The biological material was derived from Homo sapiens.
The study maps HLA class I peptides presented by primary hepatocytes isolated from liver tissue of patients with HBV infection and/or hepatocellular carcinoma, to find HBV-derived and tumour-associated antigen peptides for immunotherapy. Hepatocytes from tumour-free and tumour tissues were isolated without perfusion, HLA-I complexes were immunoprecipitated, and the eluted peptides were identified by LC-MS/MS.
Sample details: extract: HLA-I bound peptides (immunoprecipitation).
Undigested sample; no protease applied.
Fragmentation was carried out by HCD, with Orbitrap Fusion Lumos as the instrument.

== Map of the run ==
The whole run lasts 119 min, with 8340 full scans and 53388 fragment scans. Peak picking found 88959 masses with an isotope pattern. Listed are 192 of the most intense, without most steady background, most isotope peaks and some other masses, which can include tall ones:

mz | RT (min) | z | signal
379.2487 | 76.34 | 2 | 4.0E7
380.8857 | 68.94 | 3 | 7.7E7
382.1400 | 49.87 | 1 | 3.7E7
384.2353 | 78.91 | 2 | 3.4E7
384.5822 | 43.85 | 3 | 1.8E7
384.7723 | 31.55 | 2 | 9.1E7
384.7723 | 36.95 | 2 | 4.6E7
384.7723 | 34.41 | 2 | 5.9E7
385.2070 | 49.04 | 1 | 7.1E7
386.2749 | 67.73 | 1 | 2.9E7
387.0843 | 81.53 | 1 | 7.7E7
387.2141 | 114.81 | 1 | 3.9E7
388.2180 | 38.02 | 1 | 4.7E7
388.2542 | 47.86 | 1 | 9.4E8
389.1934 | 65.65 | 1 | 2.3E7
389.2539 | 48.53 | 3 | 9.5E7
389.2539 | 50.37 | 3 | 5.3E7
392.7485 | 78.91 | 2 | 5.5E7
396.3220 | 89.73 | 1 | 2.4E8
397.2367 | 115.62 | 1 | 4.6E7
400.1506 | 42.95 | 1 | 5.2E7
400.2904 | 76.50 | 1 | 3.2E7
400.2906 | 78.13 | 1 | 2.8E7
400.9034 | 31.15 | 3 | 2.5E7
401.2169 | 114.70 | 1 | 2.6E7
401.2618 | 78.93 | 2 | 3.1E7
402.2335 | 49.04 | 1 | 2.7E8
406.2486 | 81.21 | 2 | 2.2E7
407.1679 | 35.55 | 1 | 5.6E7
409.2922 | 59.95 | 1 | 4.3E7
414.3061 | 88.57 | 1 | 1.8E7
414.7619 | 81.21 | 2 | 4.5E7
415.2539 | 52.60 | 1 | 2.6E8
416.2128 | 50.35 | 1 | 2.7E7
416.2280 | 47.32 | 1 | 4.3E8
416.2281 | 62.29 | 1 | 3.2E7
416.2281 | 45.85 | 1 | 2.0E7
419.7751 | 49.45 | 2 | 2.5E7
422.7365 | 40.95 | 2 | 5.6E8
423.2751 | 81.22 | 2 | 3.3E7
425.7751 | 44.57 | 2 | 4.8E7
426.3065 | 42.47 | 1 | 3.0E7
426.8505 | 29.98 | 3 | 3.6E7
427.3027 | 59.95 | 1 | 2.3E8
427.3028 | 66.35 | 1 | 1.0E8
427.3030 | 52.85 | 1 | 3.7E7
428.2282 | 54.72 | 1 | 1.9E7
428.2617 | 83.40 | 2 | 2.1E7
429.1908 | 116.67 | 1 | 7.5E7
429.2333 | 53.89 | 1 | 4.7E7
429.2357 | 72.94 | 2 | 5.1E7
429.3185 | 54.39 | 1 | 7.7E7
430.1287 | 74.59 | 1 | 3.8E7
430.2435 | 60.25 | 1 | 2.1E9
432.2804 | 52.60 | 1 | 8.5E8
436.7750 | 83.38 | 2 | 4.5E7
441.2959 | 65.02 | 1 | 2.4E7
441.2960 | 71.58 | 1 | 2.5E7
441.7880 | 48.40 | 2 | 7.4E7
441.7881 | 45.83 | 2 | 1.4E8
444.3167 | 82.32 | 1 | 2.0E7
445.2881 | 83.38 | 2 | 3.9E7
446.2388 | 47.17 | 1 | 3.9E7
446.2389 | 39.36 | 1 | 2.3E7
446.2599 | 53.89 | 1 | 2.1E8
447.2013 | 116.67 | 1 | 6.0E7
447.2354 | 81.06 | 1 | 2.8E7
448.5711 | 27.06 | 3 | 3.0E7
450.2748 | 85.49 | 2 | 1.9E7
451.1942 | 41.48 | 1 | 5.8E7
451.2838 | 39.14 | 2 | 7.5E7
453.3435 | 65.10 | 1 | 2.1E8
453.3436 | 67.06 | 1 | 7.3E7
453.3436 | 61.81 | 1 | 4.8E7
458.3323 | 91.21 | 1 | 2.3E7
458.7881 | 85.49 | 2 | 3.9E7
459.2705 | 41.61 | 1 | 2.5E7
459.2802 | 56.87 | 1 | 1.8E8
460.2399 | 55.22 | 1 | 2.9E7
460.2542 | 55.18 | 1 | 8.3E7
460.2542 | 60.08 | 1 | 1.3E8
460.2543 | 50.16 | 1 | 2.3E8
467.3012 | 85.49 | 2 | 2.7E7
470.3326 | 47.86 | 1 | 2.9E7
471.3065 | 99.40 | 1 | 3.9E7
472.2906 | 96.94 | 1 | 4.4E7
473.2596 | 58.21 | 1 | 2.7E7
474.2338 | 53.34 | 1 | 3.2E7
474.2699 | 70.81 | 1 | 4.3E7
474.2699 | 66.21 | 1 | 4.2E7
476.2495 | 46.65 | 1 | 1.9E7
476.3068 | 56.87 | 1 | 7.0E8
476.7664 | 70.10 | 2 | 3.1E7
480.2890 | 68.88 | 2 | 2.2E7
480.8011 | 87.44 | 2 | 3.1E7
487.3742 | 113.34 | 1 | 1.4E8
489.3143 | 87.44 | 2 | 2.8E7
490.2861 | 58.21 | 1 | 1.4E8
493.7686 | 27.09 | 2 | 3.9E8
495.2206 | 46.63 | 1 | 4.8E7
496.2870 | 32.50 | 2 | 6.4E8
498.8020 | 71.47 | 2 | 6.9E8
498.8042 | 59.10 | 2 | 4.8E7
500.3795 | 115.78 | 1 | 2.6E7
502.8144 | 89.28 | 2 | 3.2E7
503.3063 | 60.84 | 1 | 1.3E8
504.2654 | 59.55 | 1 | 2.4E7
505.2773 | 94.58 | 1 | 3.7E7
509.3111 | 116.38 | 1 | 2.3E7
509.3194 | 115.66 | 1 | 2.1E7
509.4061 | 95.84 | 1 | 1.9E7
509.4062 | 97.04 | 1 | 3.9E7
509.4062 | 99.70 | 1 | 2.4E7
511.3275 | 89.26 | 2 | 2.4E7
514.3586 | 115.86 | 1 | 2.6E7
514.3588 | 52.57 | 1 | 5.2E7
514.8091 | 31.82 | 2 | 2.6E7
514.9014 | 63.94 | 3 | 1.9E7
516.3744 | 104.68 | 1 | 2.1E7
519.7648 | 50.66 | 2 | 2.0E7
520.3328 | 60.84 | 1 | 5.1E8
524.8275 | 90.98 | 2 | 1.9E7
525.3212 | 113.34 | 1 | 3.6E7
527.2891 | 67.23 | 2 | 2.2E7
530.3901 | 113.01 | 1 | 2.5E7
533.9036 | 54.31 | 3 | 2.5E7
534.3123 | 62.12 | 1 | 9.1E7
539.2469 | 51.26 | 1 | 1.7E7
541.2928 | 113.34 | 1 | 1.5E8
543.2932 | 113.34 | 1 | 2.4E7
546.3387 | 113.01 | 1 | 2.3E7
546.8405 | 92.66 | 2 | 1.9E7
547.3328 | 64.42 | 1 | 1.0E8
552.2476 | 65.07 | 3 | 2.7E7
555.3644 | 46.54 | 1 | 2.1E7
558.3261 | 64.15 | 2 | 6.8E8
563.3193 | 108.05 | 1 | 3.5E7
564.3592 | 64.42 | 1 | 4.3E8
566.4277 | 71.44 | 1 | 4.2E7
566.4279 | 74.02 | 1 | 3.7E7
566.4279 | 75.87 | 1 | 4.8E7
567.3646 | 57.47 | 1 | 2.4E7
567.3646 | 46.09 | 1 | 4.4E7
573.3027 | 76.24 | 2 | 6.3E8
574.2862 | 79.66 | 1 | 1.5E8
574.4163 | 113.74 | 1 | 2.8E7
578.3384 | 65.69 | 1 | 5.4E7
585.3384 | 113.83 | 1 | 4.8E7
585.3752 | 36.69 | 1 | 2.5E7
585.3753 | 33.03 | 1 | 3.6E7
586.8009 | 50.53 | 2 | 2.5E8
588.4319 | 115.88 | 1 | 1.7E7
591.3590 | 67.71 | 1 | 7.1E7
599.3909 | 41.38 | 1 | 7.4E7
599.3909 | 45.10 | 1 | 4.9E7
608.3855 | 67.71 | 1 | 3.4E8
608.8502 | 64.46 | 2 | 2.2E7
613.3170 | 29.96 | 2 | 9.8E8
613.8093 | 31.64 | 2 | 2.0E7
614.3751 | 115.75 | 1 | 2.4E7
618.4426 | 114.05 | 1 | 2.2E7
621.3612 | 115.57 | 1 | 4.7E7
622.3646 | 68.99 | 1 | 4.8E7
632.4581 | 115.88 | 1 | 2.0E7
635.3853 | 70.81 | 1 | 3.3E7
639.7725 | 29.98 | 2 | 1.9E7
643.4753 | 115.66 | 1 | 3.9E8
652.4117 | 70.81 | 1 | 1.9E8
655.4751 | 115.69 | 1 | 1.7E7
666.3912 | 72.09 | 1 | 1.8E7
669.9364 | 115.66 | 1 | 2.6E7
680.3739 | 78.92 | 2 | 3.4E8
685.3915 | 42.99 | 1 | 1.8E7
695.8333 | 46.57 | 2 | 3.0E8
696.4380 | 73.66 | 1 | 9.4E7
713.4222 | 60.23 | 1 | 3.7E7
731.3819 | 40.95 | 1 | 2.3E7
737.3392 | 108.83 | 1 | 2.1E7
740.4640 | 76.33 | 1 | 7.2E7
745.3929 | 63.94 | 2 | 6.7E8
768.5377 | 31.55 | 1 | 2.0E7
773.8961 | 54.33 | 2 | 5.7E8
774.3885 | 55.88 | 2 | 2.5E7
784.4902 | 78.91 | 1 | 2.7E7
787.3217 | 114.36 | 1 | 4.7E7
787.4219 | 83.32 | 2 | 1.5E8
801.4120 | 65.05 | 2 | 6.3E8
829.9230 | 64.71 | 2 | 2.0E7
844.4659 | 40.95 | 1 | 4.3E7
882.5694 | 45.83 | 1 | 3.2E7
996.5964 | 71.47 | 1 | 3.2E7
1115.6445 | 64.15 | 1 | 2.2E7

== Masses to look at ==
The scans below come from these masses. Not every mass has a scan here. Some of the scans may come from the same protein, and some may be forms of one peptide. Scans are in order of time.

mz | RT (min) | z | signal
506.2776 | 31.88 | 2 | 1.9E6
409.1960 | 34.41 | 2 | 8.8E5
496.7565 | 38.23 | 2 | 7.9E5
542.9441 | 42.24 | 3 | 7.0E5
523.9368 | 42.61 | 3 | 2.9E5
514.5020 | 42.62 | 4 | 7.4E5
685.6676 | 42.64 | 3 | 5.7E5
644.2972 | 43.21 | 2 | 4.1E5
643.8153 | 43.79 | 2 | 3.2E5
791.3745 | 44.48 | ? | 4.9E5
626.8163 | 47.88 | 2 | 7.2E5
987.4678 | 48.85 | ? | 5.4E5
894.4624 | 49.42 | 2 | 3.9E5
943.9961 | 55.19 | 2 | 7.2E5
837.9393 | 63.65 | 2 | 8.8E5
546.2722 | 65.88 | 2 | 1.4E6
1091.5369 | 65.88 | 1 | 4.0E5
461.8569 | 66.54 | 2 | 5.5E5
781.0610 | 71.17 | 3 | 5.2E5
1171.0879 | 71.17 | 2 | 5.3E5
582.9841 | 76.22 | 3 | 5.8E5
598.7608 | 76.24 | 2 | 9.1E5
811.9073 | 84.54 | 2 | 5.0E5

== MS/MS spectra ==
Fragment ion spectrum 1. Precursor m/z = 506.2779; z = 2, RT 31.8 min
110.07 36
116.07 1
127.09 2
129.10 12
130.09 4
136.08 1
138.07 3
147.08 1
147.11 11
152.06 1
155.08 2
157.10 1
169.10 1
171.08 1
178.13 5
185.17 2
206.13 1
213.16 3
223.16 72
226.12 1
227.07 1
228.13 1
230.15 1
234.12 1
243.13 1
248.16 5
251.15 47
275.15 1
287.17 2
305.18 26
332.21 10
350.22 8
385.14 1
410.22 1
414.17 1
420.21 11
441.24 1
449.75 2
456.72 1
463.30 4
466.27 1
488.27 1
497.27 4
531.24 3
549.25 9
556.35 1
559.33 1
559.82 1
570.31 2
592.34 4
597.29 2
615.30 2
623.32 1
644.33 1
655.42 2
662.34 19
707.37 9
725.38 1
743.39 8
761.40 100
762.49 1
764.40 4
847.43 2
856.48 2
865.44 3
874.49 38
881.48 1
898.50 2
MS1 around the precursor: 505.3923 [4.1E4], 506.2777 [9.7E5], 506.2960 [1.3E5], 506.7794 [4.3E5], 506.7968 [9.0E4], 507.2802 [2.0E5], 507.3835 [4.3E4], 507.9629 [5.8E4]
Peaks accounted for: 147.11 [y1], 248.16 [y2], 305.18 [y3], 420.21 [y4], 549.25 [y5], 662.34 [y6], 761.40 [y7], 874.49 [y8], 251.15 [b2], 350.22 [b3], 463.30 [b4], 592.34 [b5], 707.37 [b6], 764.40 [b7], 865.44 [b8], 129.10 [y1-18], 130.09 [y1-17], 230.15 [y2-18], 287.17 [y3-18], 531.24 [y5-18], 644.33 [y6-18], 743.39 [y7-18], 856.48 [y8-18], 332.21 [b3-18], 847.43 [b8-18], 223.16 [a2], 497.27 [precursor-18^2], 185.17 [internal-IV-28], 213.16 [internal-IV], 243.13 [internal-LE], 110.07 [imm(H)]
Putative IDs:
  HIVLEDGTK (99%)
Protein: Carbamoyl-phosphate synthase [ammonia], mitochondrial (CPS1, P31327)

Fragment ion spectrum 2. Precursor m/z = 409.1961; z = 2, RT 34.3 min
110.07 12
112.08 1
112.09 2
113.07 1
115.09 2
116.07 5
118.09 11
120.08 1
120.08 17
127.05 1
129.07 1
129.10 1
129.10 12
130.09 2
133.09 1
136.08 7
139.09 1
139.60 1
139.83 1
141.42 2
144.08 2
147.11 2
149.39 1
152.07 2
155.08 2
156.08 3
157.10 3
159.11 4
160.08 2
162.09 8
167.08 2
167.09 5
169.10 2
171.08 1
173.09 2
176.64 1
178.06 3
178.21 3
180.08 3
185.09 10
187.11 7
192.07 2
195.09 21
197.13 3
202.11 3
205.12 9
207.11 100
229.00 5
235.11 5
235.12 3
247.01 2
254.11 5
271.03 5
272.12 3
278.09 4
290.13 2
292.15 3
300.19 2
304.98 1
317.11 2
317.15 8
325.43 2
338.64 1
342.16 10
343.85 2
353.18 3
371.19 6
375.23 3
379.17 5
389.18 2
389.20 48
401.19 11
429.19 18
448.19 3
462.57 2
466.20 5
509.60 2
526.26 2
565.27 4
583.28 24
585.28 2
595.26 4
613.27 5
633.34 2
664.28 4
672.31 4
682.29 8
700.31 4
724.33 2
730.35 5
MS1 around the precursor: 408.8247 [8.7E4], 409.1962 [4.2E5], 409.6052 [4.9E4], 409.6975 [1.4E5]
Peaks accounted for: 118.09 [y1], 205.12 [y2], 292.15 [y3], 389.20 [y4], 526.26 [y5], 583.28 [y6], 730.35 [y7], 235.11 [b2], 429.19 [b4], 613.27 [b6], 700.31 [b7], 187.11 [y2-18], 371.19 [y4-18], 565.27 [y6-18], 595.26 [b6-18], 682.29 [b7-18], 207.11 [a2], 401.19 [a4], 585.28 [a6], 672.31 [a7], 157.10 [internal-PS-28], 167.08 [internal-PS-18], 167.09 [internal-GH-28], 185.09 [internal-PS], 195.09 [internal-GH], 235.12 [internal-HP], 254.11 [internal-PSS-18], 272.12 [internal-PSS], 342.16 [internal-FGH], 379.17 [internal-GHPS], 110.07 [imm(H)], 120.08 [imm(F)]
Putative IDs:
  SFGHPSSV (99%)
Protein: Carbamoyl-phosphate synthase [ammonia], mitochondrial (CPS1, P31327)

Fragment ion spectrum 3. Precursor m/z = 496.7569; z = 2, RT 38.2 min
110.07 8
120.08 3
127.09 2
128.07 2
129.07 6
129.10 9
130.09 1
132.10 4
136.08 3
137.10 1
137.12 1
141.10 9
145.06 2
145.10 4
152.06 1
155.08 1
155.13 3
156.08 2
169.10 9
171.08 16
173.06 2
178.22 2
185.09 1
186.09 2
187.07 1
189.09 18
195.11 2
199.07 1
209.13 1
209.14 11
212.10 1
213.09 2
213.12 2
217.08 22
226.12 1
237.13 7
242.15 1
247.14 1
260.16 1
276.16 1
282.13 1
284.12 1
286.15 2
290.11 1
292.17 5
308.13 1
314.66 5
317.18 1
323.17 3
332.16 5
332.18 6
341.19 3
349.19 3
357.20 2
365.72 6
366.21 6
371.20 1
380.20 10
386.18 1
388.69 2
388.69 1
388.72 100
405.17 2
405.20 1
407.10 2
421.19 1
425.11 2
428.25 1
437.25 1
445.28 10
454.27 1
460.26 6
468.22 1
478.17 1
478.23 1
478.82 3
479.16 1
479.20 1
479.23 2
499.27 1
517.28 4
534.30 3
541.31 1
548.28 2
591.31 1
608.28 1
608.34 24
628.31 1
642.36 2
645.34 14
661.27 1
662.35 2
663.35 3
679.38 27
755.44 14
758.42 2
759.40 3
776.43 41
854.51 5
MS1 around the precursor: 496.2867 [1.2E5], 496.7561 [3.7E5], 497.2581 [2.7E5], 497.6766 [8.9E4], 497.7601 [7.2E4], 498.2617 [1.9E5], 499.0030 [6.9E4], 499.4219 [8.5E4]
Peaks accounted for: 132.10 [y1], 260.16 [y2], 317.18 [y3], 445.28 [y4], 608.34 [y5], 679.38 [y6], 776.43 [y7], 388.72 [y7^2], 217.08 [b2], 242.15 [y2-18], 428.25 [y4-17], 591.31 [y5-17], 662.35 [y6-17], 759.40 [y7-17], 380.20 [y7-17^2], 199.07 [b2-18], 189.09 [a2], 141.10 [internal-PA-28], 169.10 [internal-PA], 185.09 [internal-DP-28], 186.09 [internal-GQ], 213.09 [internal-DP], 284.12 [internal-DPA], 292.17 [internal-YK], 349.19 [internal-YKG], 460.26 [internal-PAYK], 517.28 [internal-PAYKG], 645.34 [internal-PAYKGQ], 136.08 [imm(Y)]
Putative IDs:
  TDPAYKGQI (99%)
Protein: Carbamoyl-phosphate synthase [ammonia], mitochondrial (CPS1, P31327)

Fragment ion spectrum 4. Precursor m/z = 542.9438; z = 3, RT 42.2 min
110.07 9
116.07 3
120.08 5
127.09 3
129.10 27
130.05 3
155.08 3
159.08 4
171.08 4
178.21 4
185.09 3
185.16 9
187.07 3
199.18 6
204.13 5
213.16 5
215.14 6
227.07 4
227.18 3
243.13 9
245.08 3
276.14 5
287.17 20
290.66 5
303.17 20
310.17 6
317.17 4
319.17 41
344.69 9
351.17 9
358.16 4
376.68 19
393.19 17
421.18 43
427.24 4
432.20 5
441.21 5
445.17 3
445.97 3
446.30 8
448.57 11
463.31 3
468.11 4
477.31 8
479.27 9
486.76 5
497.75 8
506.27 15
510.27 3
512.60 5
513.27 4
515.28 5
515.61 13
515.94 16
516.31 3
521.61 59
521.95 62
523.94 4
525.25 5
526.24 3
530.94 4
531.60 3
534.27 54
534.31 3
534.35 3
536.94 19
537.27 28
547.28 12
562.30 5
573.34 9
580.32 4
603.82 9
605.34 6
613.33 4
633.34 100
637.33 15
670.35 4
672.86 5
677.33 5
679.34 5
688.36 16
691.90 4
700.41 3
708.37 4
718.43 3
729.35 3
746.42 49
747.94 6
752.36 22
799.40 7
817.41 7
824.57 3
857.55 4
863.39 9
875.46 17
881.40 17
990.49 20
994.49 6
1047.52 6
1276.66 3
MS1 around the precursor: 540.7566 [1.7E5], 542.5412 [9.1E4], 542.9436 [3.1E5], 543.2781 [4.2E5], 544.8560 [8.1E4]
Peaks accounted for: 204.13 [y2], 351.17 [y3], 479.27 [y4], 580.32 [y5], 290.66 [y5^2], 637.33 [y6], 319.17 [y6^2], 752.36 [y7], 376.68 [y7^2], 881.40 [y8], 441.21 [y8^2], 994.49 [y9], 497.75 [y9^2], 547.28 [y10^2], 603.82 [y11^2], 448.57 [y12^3], 421.18 [b4], 534.27 [b5], 633.34 [b6], 317.17 [b6^2], 746.42 [b7], 875.46 [b8], 990.49 [b9], 1047.52 [b10], 1276.66 [b12], 287.17 [y3-64], 516.31 [y5-64], 562.30 [y5-18], 573.34 [y6-64], 310.17 [y6-18^2], 688.36 [y7-64], 344.69 [y7-64^2], 817.41 [y8-64], 863.39 [y8-18], 432.20 [y8-18^2], 185.09 [a2], 393.19 [a4], 506.27 [a5], 605.34 [a6], 718.43 [a7], 521.61 [precursor-64^3], 536.94 [precursor-18^3], 537.27 [precursor-17^3], 159.08 [internal-GT], 185.16 [internal-IV-28], 213.16 [internal-IV], 215.14 [internal-LE-28], 227.07 [internal-ED-18], 243.13 [internal-LE], 245.08 [internal-ED], 276.14 [internal-KM(ox)], 358.16 [internal-LED], 463.31 [internal-HIVL], 110.07 [imm(H)], 521.95 [precursor-64^3 isotope]
Putative IDs:
  (pyro)-QTAHIVLEDGTKM(ox)KG (99%)
Protein: Carbamoyl-phosphate synthase [ammonia], mitochondrial (CPS1, P31327)

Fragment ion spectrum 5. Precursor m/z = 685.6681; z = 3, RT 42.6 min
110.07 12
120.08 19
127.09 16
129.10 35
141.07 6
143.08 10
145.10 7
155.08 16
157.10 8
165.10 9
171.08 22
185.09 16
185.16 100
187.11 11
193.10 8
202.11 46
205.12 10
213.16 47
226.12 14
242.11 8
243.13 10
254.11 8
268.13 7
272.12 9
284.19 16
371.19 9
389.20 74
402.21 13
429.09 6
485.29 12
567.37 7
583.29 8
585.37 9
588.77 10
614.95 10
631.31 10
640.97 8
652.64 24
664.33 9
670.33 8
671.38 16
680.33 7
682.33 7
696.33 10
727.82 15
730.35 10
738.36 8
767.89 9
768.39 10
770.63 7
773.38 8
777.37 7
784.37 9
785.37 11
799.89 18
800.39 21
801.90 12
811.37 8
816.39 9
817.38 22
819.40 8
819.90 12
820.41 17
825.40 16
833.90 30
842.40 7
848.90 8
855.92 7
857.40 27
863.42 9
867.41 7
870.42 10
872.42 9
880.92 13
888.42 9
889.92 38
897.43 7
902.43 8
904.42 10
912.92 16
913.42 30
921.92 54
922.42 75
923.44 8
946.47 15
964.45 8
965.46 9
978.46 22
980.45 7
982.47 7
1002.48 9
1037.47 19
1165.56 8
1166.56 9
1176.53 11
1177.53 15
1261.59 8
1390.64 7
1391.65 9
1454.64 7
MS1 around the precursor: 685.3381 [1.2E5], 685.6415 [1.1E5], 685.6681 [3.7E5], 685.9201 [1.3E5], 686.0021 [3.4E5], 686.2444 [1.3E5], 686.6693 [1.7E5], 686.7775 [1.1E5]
Against scan 2, this peptide measures about 1237.60 Da heavier. The peaks in common include scan 2's y2, y4, y6 and y7.
Peaks accounted for: 205.12 [y2], 389.20 [y4], 583.29 [y6], 730.35 [y7], 817.38 [y8], 980.45 [y9], 1037.47 [y10], 1165.56 [y11], 799.89 [y15^2], 857.40 [y16^2], 921.92 [y17^2], 614.95 [y17^3], 978.46 [y18^2], 652.64 [y18^3], 213.16 [b2], 833.90 [b15^2], 187.11 [y2-18], 371.19 [y4-18], 767.89 [y15-64^2], 825.40 [y16-64^2], 889.92 [y17-64^2], 912.92 [y17-18^2], 946.47 [y18-64^2], 872.42 [b8-18], 185.16 [a2], 664.33 [precursor-64^3], 254.11 [internal-PSS-18], 272.12 [internal-PSS], 110.07 [imm(H)], 120.08 [imm(F)], 768.39 [y15-64^2 isotope], 800.39 [y15^2 isotope], 913.42 [y17-18^2 isotope], 922.42 [y17^2 isotope], 1166.56 [y11 isotope]
Putative IDs:
  VLEDGTKM(ox)KGYSFGHPSSV (99%)
Protein: Carbamoyl-phosphate synthase [ammonia], mitochondrial (CPS1, P31327)

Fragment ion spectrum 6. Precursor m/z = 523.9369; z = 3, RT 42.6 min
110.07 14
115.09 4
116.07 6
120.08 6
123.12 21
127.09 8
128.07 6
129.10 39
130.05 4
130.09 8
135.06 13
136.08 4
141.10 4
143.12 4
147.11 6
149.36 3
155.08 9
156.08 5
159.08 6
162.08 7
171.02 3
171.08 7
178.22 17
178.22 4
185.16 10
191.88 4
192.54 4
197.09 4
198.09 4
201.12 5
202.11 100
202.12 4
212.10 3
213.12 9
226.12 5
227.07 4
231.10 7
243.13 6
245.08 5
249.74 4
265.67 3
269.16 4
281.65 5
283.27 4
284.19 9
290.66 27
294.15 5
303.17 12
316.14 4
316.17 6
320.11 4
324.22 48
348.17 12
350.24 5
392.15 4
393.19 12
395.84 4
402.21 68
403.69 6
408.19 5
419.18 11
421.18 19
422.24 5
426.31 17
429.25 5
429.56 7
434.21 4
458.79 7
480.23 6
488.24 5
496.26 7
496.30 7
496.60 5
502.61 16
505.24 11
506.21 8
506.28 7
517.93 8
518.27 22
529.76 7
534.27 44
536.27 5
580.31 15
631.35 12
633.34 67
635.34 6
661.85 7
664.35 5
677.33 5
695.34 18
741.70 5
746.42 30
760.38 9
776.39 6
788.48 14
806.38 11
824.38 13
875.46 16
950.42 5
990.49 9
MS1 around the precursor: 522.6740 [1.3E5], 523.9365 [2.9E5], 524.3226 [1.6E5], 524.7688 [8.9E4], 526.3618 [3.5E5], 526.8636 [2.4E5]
Against scan 4, the neutral mass is about 57.02 Da lighter. Recurring here: that scan's b4, b5, b6, b7, b8 and b9. Moved by the same mass, divided by the ion's charge: that scan's y2 to 147.11 (y1 here), y3 to 294.15 (y2 here), y4 to 422.24 (y3 here), y6 to 580.31 (y5 here), y6^2 to 290.66 (y5^2 here).
Peaks accounted for: 147.11 [y1], 294.15 [y2], 422.24 [y3], 580.31 [y5], 290.66 [y5^2], 695.34 [y6], 348.17 [y6^2], 824.38 [y7], 429.56 [y11^3], 421.18 [b4], 534.27 [b5], 633.34 [b6], 746.42 [b7], 875.46 [b8], 990.49 [b9], 129.10 [y1-18], 130.09 [y1-17], 281.65 [y5-18^2], 631.35 [y6-64], 677.33 [y6-18], 316.17 [y6-64^2], 760.38 [y7-64], 806.38 [y7-18], 403.69 [y7-18^2], 635.34 [y11-17^2], 393.19 [a4], 502.61 [precursor-64^3], 517.93 [precursor-18^3], 434.21 [internal-GTKM(ox)], 110.07 [imm(H)]
Putative IDs:
  (pyro)-QTAHIVLEDGTKM(ox)K (99%)
Protein: Carbamoyl-phosphate synthase [ammonia], mitochondrial (CPS1, P31327)

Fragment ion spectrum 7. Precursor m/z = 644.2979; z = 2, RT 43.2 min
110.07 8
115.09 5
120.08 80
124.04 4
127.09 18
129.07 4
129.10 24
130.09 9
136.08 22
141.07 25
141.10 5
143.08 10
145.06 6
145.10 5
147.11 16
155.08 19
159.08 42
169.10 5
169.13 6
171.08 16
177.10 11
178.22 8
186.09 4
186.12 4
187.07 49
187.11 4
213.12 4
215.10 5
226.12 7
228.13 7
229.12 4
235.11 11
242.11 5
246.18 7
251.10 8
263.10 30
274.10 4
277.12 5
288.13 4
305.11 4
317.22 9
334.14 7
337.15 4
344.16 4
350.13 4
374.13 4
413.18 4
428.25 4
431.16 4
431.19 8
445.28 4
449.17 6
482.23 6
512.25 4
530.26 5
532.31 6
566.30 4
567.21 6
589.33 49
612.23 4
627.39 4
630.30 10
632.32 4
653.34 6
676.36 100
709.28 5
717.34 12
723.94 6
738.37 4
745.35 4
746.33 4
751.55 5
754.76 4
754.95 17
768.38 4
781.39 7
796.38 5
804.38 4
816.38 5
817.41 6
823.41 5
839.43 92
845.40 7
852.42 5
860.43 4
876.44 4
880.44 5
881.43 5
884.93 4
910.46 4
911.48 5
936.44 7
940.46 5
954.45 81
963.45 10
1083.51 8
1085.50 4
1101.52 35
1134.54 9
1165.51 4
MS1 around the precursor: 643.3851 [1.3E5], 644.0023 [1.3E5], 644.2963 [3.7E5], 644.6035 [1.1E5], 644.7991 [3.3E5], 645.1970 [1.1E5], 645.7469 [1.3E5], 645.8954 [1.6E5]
Peaks accounted for: 147.11 [y1], 246.18 [y2], 317.22 [y3], 445.28 [y4], 532.31 [y5], 589.33 [y6], 676.36 [y7], 839.43 [y8], 954.45 [y9], 1101.52 [y10], 187.07 [b2], 334.14 [b3], 449.17 [b4], 612.23 [b5], 129.10 [y1-18], 130.09 [y1-17], 428.25 [y4-17], 936.44 [y9-18], 1083.51 [y10-18], 431.16 [b4-18], 159.08 [a2], 145.06 [internal-SG], 235.11 [internal-FD-28], 251.10 [internal-YS], 263.10 [internal-FD], 277.12 [internal-EF], 344.16 [internal-GSQA], 120.08 [imm(F)], 136.08 [imm(Y)]
Putative IDs:
  GEFDYSGSQAVK (99%)
Protein: Carbamoyl-phosphate synthase [ammonia], mitochondrial (CPS1, P31327)

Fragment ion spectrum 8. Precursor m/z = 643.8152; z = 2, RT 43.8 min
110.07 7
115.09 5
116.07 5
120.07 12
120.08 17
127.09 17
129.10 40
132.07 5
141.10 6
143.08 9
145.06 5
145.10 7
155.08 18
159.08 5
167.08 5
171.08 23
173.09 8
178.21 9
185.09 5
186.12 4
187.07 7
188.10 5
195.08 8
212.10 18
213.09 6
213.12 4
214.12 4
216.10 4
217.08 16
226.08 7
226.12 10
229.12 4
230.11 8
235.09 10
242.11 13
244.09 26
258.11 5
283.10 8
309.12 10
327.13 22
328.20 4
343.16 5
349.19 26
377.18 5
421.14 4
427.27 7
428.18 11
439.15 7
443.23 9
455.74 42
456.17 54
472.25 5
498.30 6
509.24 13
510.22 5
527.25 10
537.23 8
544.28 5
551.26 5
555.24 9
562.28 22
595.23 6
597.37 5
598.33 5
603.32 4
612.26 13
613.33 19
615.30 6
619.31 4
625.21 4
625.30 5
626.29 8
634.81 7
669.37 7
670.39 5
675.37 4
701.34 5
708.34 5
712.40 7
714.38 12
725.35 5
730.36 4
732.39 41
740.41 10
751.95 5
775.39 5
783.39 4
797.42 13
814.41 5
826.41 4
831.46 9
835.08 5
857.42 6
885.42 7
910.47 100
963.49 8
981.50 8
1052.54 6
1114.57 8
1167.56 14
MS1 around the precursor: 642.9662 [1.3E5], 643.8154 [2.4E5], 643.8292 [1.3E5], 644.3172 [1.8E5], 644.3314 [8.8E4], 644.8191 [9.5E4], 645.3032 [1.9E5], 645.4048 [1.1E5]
Peaks accounted for: 120.07 [y1], 235.09 [y2], 562.28 [y5], 675.37 [y6], 732.39 [y7], 831.46 [y8], 213.09 [b2], 327.13 [b3], 456.17 [b4], 555.24 [b5], 612.26 [b6], 725.35 [b7], 981.50 [b9], 1052.54 [b10], 1167.56 [b11], 217.08 [y2-18], 544.28 [y5-18], 714.38 [y7-18], 195.08 [b2-18], 309.12 [b3-18], 439.15 [b4-17], 537.23 [b5-18], 595.23 [b6-17], 963.49 [b9-18], 185.09 [a2], 428.18 [a4], 527.25 [a5], 634.81 [precursor-18^2], 328.20 [internal-KQA], 343.16 [internal-NEV], 427.27 [internal-GLKQ], 443.23 [internal-KQAD]
Putative IDs:
  (pyro)-QTNEVGLKQADT (99%)
Protein: Carbamoyl-phosphate synthase [ammonia], mitochondrial (CPS1, P31327)

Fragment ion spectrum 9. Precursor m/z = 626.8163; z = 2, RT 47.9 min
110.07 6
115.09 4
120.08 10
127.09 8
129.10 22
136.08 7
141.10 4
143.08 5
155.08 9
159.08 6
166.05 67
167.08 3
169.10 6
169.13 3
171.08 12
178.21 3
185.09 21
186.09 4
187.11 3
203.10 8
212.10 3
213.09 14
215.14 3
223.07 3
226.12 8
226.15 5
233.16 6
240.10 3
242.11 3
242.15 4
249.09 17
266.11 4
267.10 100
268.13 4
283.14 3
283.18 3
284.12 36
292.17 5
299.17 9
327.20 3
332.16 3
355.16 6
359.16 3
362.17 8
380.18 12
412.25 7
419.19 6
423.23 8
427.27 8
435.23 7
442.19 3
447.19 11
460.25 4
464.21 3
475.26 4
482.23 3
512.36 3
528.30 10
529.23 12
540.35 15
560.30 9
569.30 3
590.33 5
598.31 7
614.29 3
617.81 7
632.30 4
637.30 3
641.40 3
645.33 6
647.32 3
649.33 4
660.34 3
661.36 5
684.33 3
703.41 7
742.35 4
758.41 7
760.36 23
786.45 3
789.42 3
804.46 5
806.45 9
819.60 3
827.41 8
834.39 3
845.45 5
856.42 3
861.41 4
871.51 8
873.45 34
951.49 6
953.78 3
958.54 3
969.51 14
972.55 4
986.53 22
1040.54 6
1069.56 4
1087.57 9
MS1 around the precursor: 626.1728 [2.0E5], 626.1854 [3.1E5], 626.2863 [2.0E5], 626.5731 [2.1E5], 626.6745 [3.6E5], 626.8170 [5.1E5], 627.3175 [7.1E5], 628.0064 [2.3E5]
Peaks accounted for: 166.05 [y1], 267.10 [y2], 380.18 [y3], 806.45 [y7], 969.51 [y8], 1040.54 [y9], 569.30 [y10^2], 213.09 [b2], 284.12 [b3], 447.19 [b4], 632.30 [b6], 760.36 [b7], 873.45 [b8], 986.53 [b9], 1087.57 [b10], 203.10 [y2-64], 249.09 [y2-18], 362.17 [y3-18], 475.26 [y4-18], 660.34 [y6-18], 789.42 [y7-17], 560.30 [y10-18^2], 266.11 [b3-18], 614.29 [b6-18], 742.35 [b7-18], 856.42 [b8-17], 1069.56 [b10-18], 185.09 [a2], 419.19 [a4], 845.45 [a8], 958.54 [a9], 617.81 [precursor-18^2], 141.10 [internal-PA-28], 169.10 [internal-PA], 186.09 [internal-GQ], 215.14 [internal-LT], 242.15 [internal-QI], 292.17 [internal-YK], 299.17 [internal-GQI], 332.16 [internal-PAY], 412.25 [internal-GQIL], 427.27 [internal-KGQI], 460.25 [internal-PAYK], 645.33 [internal-PAYKGQ], 136.08 [imm(Y)]
Putative IDs:
  DPAYKGQILTM(ox) (99%)
Protein: Carbamoyl-phosphate synthase [ammonia], mitochondrial (CPS1, P31327)

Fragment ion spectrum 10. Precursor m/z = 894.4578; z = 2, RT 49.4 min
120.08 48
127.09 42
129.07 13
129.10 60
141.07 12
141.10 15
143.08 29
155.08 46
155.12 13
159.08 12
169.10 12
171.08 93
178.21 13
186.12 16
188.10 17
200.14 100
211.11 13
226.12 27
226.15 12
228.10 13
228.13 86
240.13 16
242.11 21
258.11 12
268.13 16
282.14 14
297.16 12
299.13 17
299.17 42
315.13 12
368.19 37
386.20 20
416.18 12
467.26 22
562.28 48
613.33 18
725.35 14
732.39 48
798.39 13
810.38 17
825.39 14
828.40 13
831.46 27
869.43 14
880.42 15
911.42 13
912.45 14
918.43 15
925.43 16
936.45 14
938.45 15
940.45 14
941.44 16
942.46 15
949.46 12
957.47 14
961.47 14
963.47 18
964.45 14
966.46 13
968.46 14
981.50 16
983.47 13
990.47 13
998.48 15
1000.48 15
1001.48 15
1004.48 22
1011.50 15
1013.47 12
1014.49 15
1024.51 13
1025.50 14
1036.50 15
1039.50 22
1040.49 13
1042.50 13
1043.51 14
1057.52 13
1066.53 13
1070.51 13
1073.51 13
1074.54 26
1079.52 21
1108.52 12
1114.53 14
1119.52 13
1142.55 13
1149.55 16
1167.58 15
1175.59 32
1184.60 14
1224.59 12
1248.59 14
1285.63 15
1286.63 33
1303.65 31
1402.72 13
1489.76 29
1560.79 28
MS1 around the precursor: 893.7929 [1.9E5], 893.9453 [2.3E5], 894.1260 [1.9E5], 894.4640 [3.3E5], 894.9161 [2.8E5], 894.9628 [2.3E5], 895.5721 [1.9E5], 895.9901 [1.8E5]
Relative to scan 8, this peptide measures about 501.29 Da heavier. Recurring here: that scan's y5, y7 and y8. Moved by the same mass: scan 8's b4 to 957.47 (b9 here).
Peaks accounted for: 562.28 [y5], 732.39 [y7], 831.46 [y8], 1074.54 [y10], 1175.59 [y11], 1303.65 [y12], 1402.72 [y13], 1489.76 [y14], 1560.79 [y15], 228.13 [b2], 299.17 [b3], 386.20 [b4], 613.33 [b6], 957.47 [b9], 416.18 [y4-18], 1057.52 [y10-17], 1285.63 [y12-18], 1286.63 [y12-17], 211.11 [b2-17], 282.14 [b3-17], 368.19 [b4-18], 467.26 [b5-18], 1039.50 [b10-17], 200.14 [a2], 315.13 [internal-QAD]
Putative IDs:
  NIASVQTNEVGLKQADT (99%)
Protein: Carbamoyl-phosphate synthase [ammonia], mitochondrial (CPS1, P31327)

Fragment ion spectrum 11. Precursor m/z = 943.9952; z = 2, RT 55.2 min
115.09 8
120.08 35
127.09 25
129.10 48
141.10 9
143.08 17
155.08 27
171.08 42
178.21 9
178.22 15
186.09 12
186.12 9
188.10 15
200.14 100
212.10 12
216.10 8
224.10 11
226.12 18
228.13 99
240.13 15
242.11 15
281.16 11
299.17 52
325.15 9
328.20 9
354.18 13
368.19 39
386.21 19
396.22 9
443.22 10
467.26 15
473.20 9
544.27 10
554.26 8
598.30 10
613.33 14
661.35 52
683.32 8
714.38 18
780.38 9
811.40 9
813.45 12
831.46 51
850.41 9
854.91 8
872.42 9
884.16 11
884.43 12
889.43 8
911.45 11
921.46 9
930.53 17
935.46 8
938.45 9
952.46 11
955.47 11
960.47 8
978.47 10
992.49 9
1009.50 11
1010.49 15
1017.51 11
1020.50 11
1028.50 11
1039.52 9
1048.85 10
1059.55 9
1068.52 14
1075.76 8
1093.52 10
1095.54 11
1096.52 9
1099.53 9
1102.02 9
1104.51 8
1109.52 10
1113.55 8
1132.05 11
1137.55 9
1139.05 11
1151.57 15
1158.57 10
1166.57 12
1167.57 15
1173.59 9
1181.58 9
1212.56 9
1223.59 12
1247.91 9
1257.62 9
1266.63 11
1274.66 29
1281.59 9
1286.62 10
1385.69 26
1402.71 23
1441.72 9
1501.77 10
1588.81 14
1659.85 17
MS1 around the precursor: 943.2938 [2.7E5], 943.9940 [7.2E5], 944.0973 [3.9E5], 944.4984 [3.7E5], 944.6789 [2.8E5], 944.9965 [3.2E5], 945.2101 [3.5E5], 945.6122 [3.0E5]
Against scan 10, the neutral mass is about 99.07 Da heavier. The peaks in common include that scan's b2, b3, b4 and b6. Moved by the same mass: scan 10's y5 to 661.35 (y6 here), y7 to 831.46 (y8 here), y8 to 930.53 (y9 here), y11 to 1274.66 (y12 here), y12 to 1402.71 (y13 here).
Peaks accounted for: 661.35 [y6], 831.46 [y8], 930.53 [y9], 1274.66 [y12], 1402.71 [y13], 1501.77 [y14], 1588.81 [y15], 1659.85 [y16], 228.13 [b2], 299.17 [b3], 386.21 [b4], 613.33 [b6], 714.38 [b7], 1113.55 [b11], 813.45 [y8-18], 1385.69 [y13-17], 281.16 [b3-18], 368.19 [b4-18], 467.26 [b5-18], 811.40 [b8-17], 1095.54 [b11-18], 1096.52 [b11-17], 200.14 [a2], 188.10 [internal-TN-28], 216.10 [internal-TN], 328.20 [internal-KQA], 443.22 [internal-VQTN], 473.20 [internal-QTNE]
Putative IDs:
  NIASVQTNEVGLKQADTV (99%)
Protein: Carbamoyl-phosphate synthase [ammonia], mitochondrial (CPS1, P31327)

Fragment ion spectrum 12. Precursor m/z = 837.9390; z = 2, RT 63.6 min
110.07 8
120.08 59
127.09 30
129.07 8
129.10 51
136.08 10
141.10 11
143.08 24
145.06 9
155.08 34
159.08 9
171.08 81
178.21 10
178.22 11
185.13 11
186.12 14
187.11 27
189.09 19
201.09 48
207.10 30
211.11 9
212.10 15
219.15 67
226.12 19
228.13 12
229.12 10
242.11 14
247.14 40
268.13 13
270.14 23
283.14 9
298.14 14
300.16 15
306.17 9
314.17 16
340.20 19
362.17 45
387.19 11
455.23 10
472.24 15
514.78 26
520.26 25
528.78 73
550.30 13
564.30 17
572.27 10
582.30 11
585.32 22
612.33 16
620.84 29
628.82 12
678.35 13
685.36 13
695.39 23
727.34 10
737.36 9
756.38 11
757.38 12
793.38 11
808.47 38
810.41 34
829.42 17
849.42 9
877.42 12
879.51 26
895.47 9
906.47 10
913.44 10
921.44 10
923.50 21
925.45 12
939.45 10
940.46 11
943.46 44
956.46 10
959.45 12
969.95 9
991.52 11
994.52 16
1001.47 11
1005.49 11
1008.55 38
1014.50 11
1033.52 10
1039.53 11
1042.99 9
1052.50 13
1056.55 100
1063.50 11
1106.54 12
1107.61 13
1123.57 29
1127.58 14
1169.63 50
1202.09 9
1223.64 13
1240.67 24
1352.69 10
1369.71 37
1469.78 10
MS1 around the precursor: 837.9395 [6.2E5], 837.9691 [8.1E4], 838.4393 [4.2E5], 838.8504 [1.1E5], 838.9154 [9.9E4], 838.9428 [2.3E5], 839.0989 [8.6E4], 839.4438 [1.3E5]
Peaks accounted for: 207.10 [y2], 306.17 [y3], 247.14 [b2], 362.17 [b3], 829.42 [b7], 943.46 [b8], 472.24 [b8^2], 1056.55 [b9], 528.78 [b9^2], 1169.63 [b10], 585.32 [b10^2], 1240.67 [b11], 620.84 [b11^2], 1369.71 [b12], 685.36 [b12^2], 189.09 [y2-18], 925.45 [b8-18], 520.26 [b9-17^2], 1223.64 [b11-17], 612.33 [b11-17^2], 1352.69 [b12-17], 219.15 [a2], 300.16 [internal-AEV], 314.17 [internal-IAE], 340.20 [internal-PNK], 387.19 [internal-AEVS], 455.23 [internal-DPNK], 582.30 [internal-PNKQN], 695.39 [internal-PNKQNL], 120.08 [imm(F)]
Putative IDs:
  FVDPNKQNLIAEVST (99%)
Protein: Carbamoyl-phosphate synthase [ammonia], mitochondrial (CPS1, P31327)

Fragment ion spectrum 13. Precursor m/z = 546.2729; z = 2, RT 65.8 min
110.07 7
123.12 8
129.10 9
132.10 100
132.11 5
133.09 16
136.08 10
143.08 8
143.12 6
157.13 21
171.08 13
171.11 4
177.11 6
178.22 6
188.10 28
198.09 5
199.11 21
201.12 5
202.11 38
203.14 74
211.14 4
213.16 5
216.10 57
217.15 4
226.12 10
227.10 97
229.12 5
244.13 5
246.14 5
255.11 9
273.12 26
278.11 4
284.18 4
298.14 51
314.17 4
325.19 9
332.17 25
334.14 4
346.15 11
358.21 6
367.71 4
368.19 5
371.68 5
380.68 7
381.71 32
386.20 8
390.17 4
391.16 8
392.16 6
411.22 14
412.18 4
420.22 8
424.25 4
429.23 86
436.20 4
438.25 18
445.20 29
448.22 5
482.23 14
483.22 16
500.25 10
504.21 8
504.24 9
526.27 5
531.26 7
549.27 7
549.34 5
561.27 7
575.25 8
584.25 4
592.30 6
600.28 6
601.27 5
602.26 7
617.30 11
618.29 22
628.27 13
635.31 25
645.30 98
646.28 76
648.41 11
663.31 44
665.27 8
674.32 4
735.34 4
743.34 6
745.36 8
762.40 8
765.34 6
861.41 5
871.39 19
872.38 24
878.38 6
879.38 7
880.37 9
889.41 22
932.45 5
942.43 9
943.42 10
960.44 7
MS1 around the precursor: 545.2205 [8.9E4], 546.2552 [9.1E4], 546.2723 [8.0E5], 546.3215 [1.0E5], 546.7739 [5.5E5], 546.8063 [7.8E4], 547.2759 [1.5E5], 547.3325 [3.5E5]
Peaks accounted for: 132.10 [y1], 203.14 [y2], 429.23 [y4], 592.30 [y5], 216.10 [b2], 273.12 [b3], 386.20 [b4], 500.25 [b6], 663.31 [b7], 889.41 [b9], 960.44 [b10], 314.17 [y3-18], 411.22 [y4-18], 198.09 [b2-18], 255.11 [b3-18], 368.19 [b4-18], 482.23 [b6-18], 483.22 [b6-17], 645.30 [b7-18], 646.28 [b7-17], 743.34 [b8-17], 871.39 [b9-18], 872.38 [b9-17], 942.43 [b10-18], 943.42 [b10-17], 188.10 [a2], 358.21 [a4], 635.31 [a7], 861.41 [a9], 932.45 [a10], 143.12 [internal-GL-28], 171.11 [internal-GL], 199.11 [internal-PE-28], 227.10 [internal-PE], 278.11 [internal-GGY], 298.14 [internal-PEA], 390.17 [internal-YPE], 136.08 [imm(Y)]
Putative IDs:
  NTGLGGYPEAI (99%)
Protein: Carbamoyl-phosphate synthase [ammonia], mitochondrial (CPS1, P31327)

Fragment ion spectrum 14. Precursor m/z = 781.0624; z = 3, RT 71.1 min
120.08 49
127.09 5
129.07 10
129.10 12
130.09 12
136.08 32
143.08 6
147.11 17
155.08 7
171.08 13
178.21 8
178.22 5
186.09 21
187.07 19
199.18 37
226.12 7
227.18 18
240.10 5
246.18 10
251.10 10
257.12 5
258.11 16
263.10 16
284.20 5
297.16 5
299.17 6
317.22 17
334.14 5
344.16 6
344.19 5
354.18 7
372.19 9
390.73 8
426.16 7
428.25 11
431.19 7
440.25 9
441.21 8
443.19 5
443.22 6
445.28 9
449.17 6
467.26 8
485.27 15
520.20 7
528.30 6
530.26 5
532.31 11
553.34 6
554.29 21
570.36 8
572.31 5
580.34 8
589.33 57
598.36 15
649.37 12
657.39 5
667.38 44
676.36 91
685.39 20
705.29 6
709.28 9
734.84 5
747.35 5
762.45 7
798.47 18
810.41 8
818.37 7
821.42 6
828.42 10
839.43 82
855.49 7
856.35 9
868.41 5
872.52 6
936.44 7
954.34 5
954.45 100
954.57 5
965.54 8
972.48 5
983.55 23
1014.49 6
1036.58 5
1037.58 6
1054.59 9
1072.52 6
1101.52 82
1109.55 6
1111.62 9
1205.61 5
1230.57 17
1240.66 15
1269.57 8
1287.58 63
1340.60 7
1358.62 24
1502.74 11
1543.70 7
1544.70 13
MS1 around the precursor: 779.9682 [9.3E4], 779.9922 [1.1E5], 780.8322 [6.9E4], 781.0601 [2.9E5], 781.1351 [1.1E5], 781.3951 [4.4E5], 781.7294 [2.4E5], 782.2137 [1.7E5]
Relative to scan 7, the neutral mass is about 1053.58 Da heavier. The peaks in common include that scan's y3, y4, y5, y6, y7, y8, y9 and y10. Shifted by that mass: scan 7's b2 to 1240.66 (b14 here), b4 to 1502.74 (b16 here).
Peaks accounted for: 147.11 [y1], 246.18 [y2], 317.22 [y3], 445.28 [y4], 532.31 [y5], 589.33 [y6], 676.36 [y7], 839.43 [y8], 954.45 [y9], 1101.52 [y10], 1230.57 [y11], 1287.58 [y12], 1358.62 [y13], 1543.70 [y15], 227.18 [b2], 284.20 [b3], 428.25 [b5], 485.27 [b6], 598.36 [b7], 685.39 [b8], 798.47 [b9], 855.49 [b10], 983.55 [b11], 1054.59 [b12], 1111.62 [b13], 1240.66 [b14], 1502.74 [b16], 129.10 [y1-18], 130.09 [y1-17], 572.31 [y6-17], 821.42 [y8-18], 936.44 [y9-18], 1269.57 [y12-18], 1340.60 [y13-18], 734.84 [y14-18^2], 467.26 [b6-18], 580.34 [b7-18], 667.38 [b8-18], 965.54 [b11-18], 1036.58 [b12-18], 199.18 [a2], 570.36 [a7], 657.39 [a8], 129.07 [internal-AG], 186.09 [internal-GQ], 187.07 [internal-GE], 240.10 [internal-AGE-18], 251.10 [internal-YS], 257.12 [internal-GQA], 258.11 [internal-AGE], 263.10 [internal-FD], 299.17 [internal-IGQ], 334.14 [internal-GEF], 344.16 [internal-GSQA], 449.17 [internal-GEFD], 120.08 [imm(F)], 136.08 [imm(Y)], 1037.58 [b12-18 isotope], 1544.70 [y15 isotope]
Putative IDs:
  ILGSGGLSIGQAGEFDYSGSQAVK (99%)
Protein: Carbamoyl-phosphate synthase [ammonia], mitochondrial (CPS1, P31327)

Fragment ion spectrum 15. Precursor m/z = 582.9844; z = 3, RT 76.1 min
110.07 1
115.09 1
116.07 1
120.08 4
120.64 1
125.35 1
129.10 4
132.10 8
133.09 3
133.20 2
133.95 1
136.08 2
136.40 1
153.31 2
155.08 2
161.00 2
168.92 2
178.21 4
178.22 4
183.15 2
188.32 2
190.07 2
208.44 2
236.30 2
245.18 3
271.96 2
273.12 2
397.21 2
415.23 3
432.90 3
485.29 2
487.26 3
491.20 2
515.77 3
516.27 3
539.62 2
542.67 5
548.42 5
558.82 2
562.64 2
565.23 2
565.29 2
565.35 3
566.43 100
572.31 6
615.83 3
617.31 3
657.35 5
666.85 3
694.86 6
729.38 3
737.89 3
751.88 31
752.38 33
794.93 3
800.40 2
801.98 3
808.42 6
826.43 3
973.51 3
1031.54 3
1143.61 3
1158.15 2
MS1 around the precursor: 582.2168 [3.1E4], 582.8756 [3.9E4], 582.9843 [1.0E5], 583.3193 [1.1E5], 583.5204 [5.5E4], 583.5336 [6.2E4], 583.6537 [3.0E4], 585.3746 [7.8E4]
Peaks accounted for: 132.10 [y1], 245.18 [y2], 487.26 [b4], 826.43 [b7], 973.51 [b8], 515.77 [b9^2], 1143.61 [b10], 572.31 [b10^2], 615.83 [b11^2], 694.86 [b13^2], 751.88 [b14^2], 808.42 [b15^2], 657.35 [b12-18^2], 273.12 [internal-TGN], 415.23 [internal-PLFG], 120.08 [imm(F)], 516.27 [b9^2 isotope], 752.38 [b14^2 isotope]
Putative IDs:
  SDRKEPLFGISTGNLI (99%)
Protein: Carbamoyl-phosphate synthase [ammonia], mitochondrial (CPS1, P31327)

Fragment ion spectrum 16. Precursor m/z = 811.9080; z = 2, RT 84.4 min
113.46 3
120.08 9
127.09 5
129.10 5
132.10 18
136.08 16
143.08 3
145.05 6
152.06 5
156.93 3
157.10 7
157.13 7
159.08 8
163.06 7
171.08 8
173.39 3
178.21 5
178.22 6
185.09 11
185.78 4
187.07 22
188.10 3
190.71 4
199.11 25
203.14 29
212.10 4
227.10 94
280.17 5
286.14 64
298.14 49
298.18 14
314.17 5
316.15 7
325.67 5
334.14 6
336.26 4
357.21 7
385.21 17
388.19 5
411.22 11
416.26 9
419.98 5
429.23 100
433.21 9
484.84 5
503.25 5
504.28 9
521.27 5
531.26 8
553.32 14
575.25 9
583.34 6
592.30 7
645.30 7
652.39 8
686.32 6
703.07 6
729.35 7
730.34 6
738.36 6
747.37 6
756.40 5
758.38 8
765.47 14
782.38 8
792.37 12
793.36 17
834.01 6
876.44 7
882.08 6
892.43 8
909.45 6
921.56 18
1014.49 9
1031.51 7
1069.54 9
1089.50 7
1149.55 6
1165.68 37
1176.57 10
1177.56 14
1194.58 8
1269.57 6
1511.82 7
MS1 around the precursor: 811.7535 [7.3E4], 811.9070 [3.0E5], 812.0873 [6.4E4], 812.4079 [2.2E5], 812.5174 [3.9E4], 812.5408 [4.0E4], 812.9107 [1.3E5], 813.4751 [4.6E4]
Against scan 13, the neutral mass is about 531.27 Da heavier. Recurring here: that scan's y1, y2, y4 and y5. Moved by the same mass: scan 13's b2 to 747.37 (b7 here), b6 to 1031.51 (b11 here), b7 to 1194.58 (b12 here).
Peaks accounted for: 132.10 [y1], 203.14 [y2], 429.23 [y4], 592.30 [y5], 876.44 [y9], 187.07 [b2], 286.14 [b3], 385.21 [b4], 747.37 [b7], 1031.51 [b11], 1194.58 [b12], 314.17 [y3-18], 411.22 [y4-18], 729.35 [b7-18], 730.34 [b7-17], 1014.49 [b11-17], 1176.57 [b12-18], 1177.56 [b12-17], 159.08 [a2], 357.21 [a4], 298.14 [internal-PEA], 120.08 [imm(F)], 136.08 [imm(Y)]
Putative IDs:
  GEVVFNTGLGGYPEAI (99%)
Protein: Carbamoyl-phosphate synthase [ammonia], mitochondrial (CPS1, P31327)

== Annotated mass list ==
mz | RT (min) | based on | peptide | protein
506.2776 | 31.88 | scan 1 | HIVLEDGTK | CPS1
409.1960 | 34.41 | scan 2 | SFGHPSSV | CPS1
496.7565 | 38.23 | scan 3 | TDPAYKGQI | CPS1
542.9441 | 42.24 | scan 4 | (pyro)-QTAHIVLEDGTKM(ox)KG | CPS1
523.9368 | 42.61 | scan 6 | (pyro)-QTAHIVLEDGTKM(ox)K | CPS1
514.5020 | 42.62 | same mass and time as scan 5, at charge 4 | VLEDGTKM(ox)KGYSFGHPSSV | CPS1
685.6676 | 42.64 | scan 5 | VLEDGTKM(ox)KGYSFGHPSSV | CPS1
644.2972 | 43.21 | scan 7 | GEFDYSGSQAVK | CPS1
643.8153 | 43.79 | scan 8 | (pyro)-QTNEVGLKQADT | CPS1
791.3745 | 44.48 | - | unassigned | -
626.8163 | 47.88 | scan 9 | DPAYKGQILTM(ox) | CPS1
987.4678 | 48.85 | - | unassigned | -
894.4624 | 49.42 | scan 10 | NIASVQTNEVGLKQADT | CPS1
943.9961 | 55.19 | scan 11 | NIASVQTNEVGLKQADTV | CPS1
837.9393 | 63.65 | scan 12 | FVDPNKQNLIAEVST | CPS1
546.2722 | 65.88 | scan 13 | NTGLGGYPEAI | CPS1
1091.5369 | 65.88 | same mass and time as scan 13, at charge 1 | NTGLGGYPEAI | CPS1
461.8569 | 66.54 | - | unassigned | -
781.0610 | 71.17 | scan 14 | ILGSGGLSIGQAGEFDYSGSQAVK | CPS1
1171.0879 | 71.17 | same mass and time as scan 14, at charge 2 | ILGSGGLSIGQAGEFDYSGSQAVK | CPS1
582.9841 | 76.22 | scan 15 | SDRKEPLFGISTGNLI | CPS1
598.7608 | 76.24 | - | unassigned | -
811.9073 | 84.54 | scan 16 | GEVVFNTGLGGYPEAI | CPS1

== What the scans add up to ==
- Scans 1, 2, 3, 4, 5, 6, 7, 8, 9, 10, 11, 12, 13, 14, 15 and 16: 16 peptides of Carbamoyl-phosphate synthase [ammonia], mitochondrial (CPS1, P31327). These scans cover residues 44-67, 69-96, 192-206, 284-299, 427-450 and 465-482 of its 1500 residues.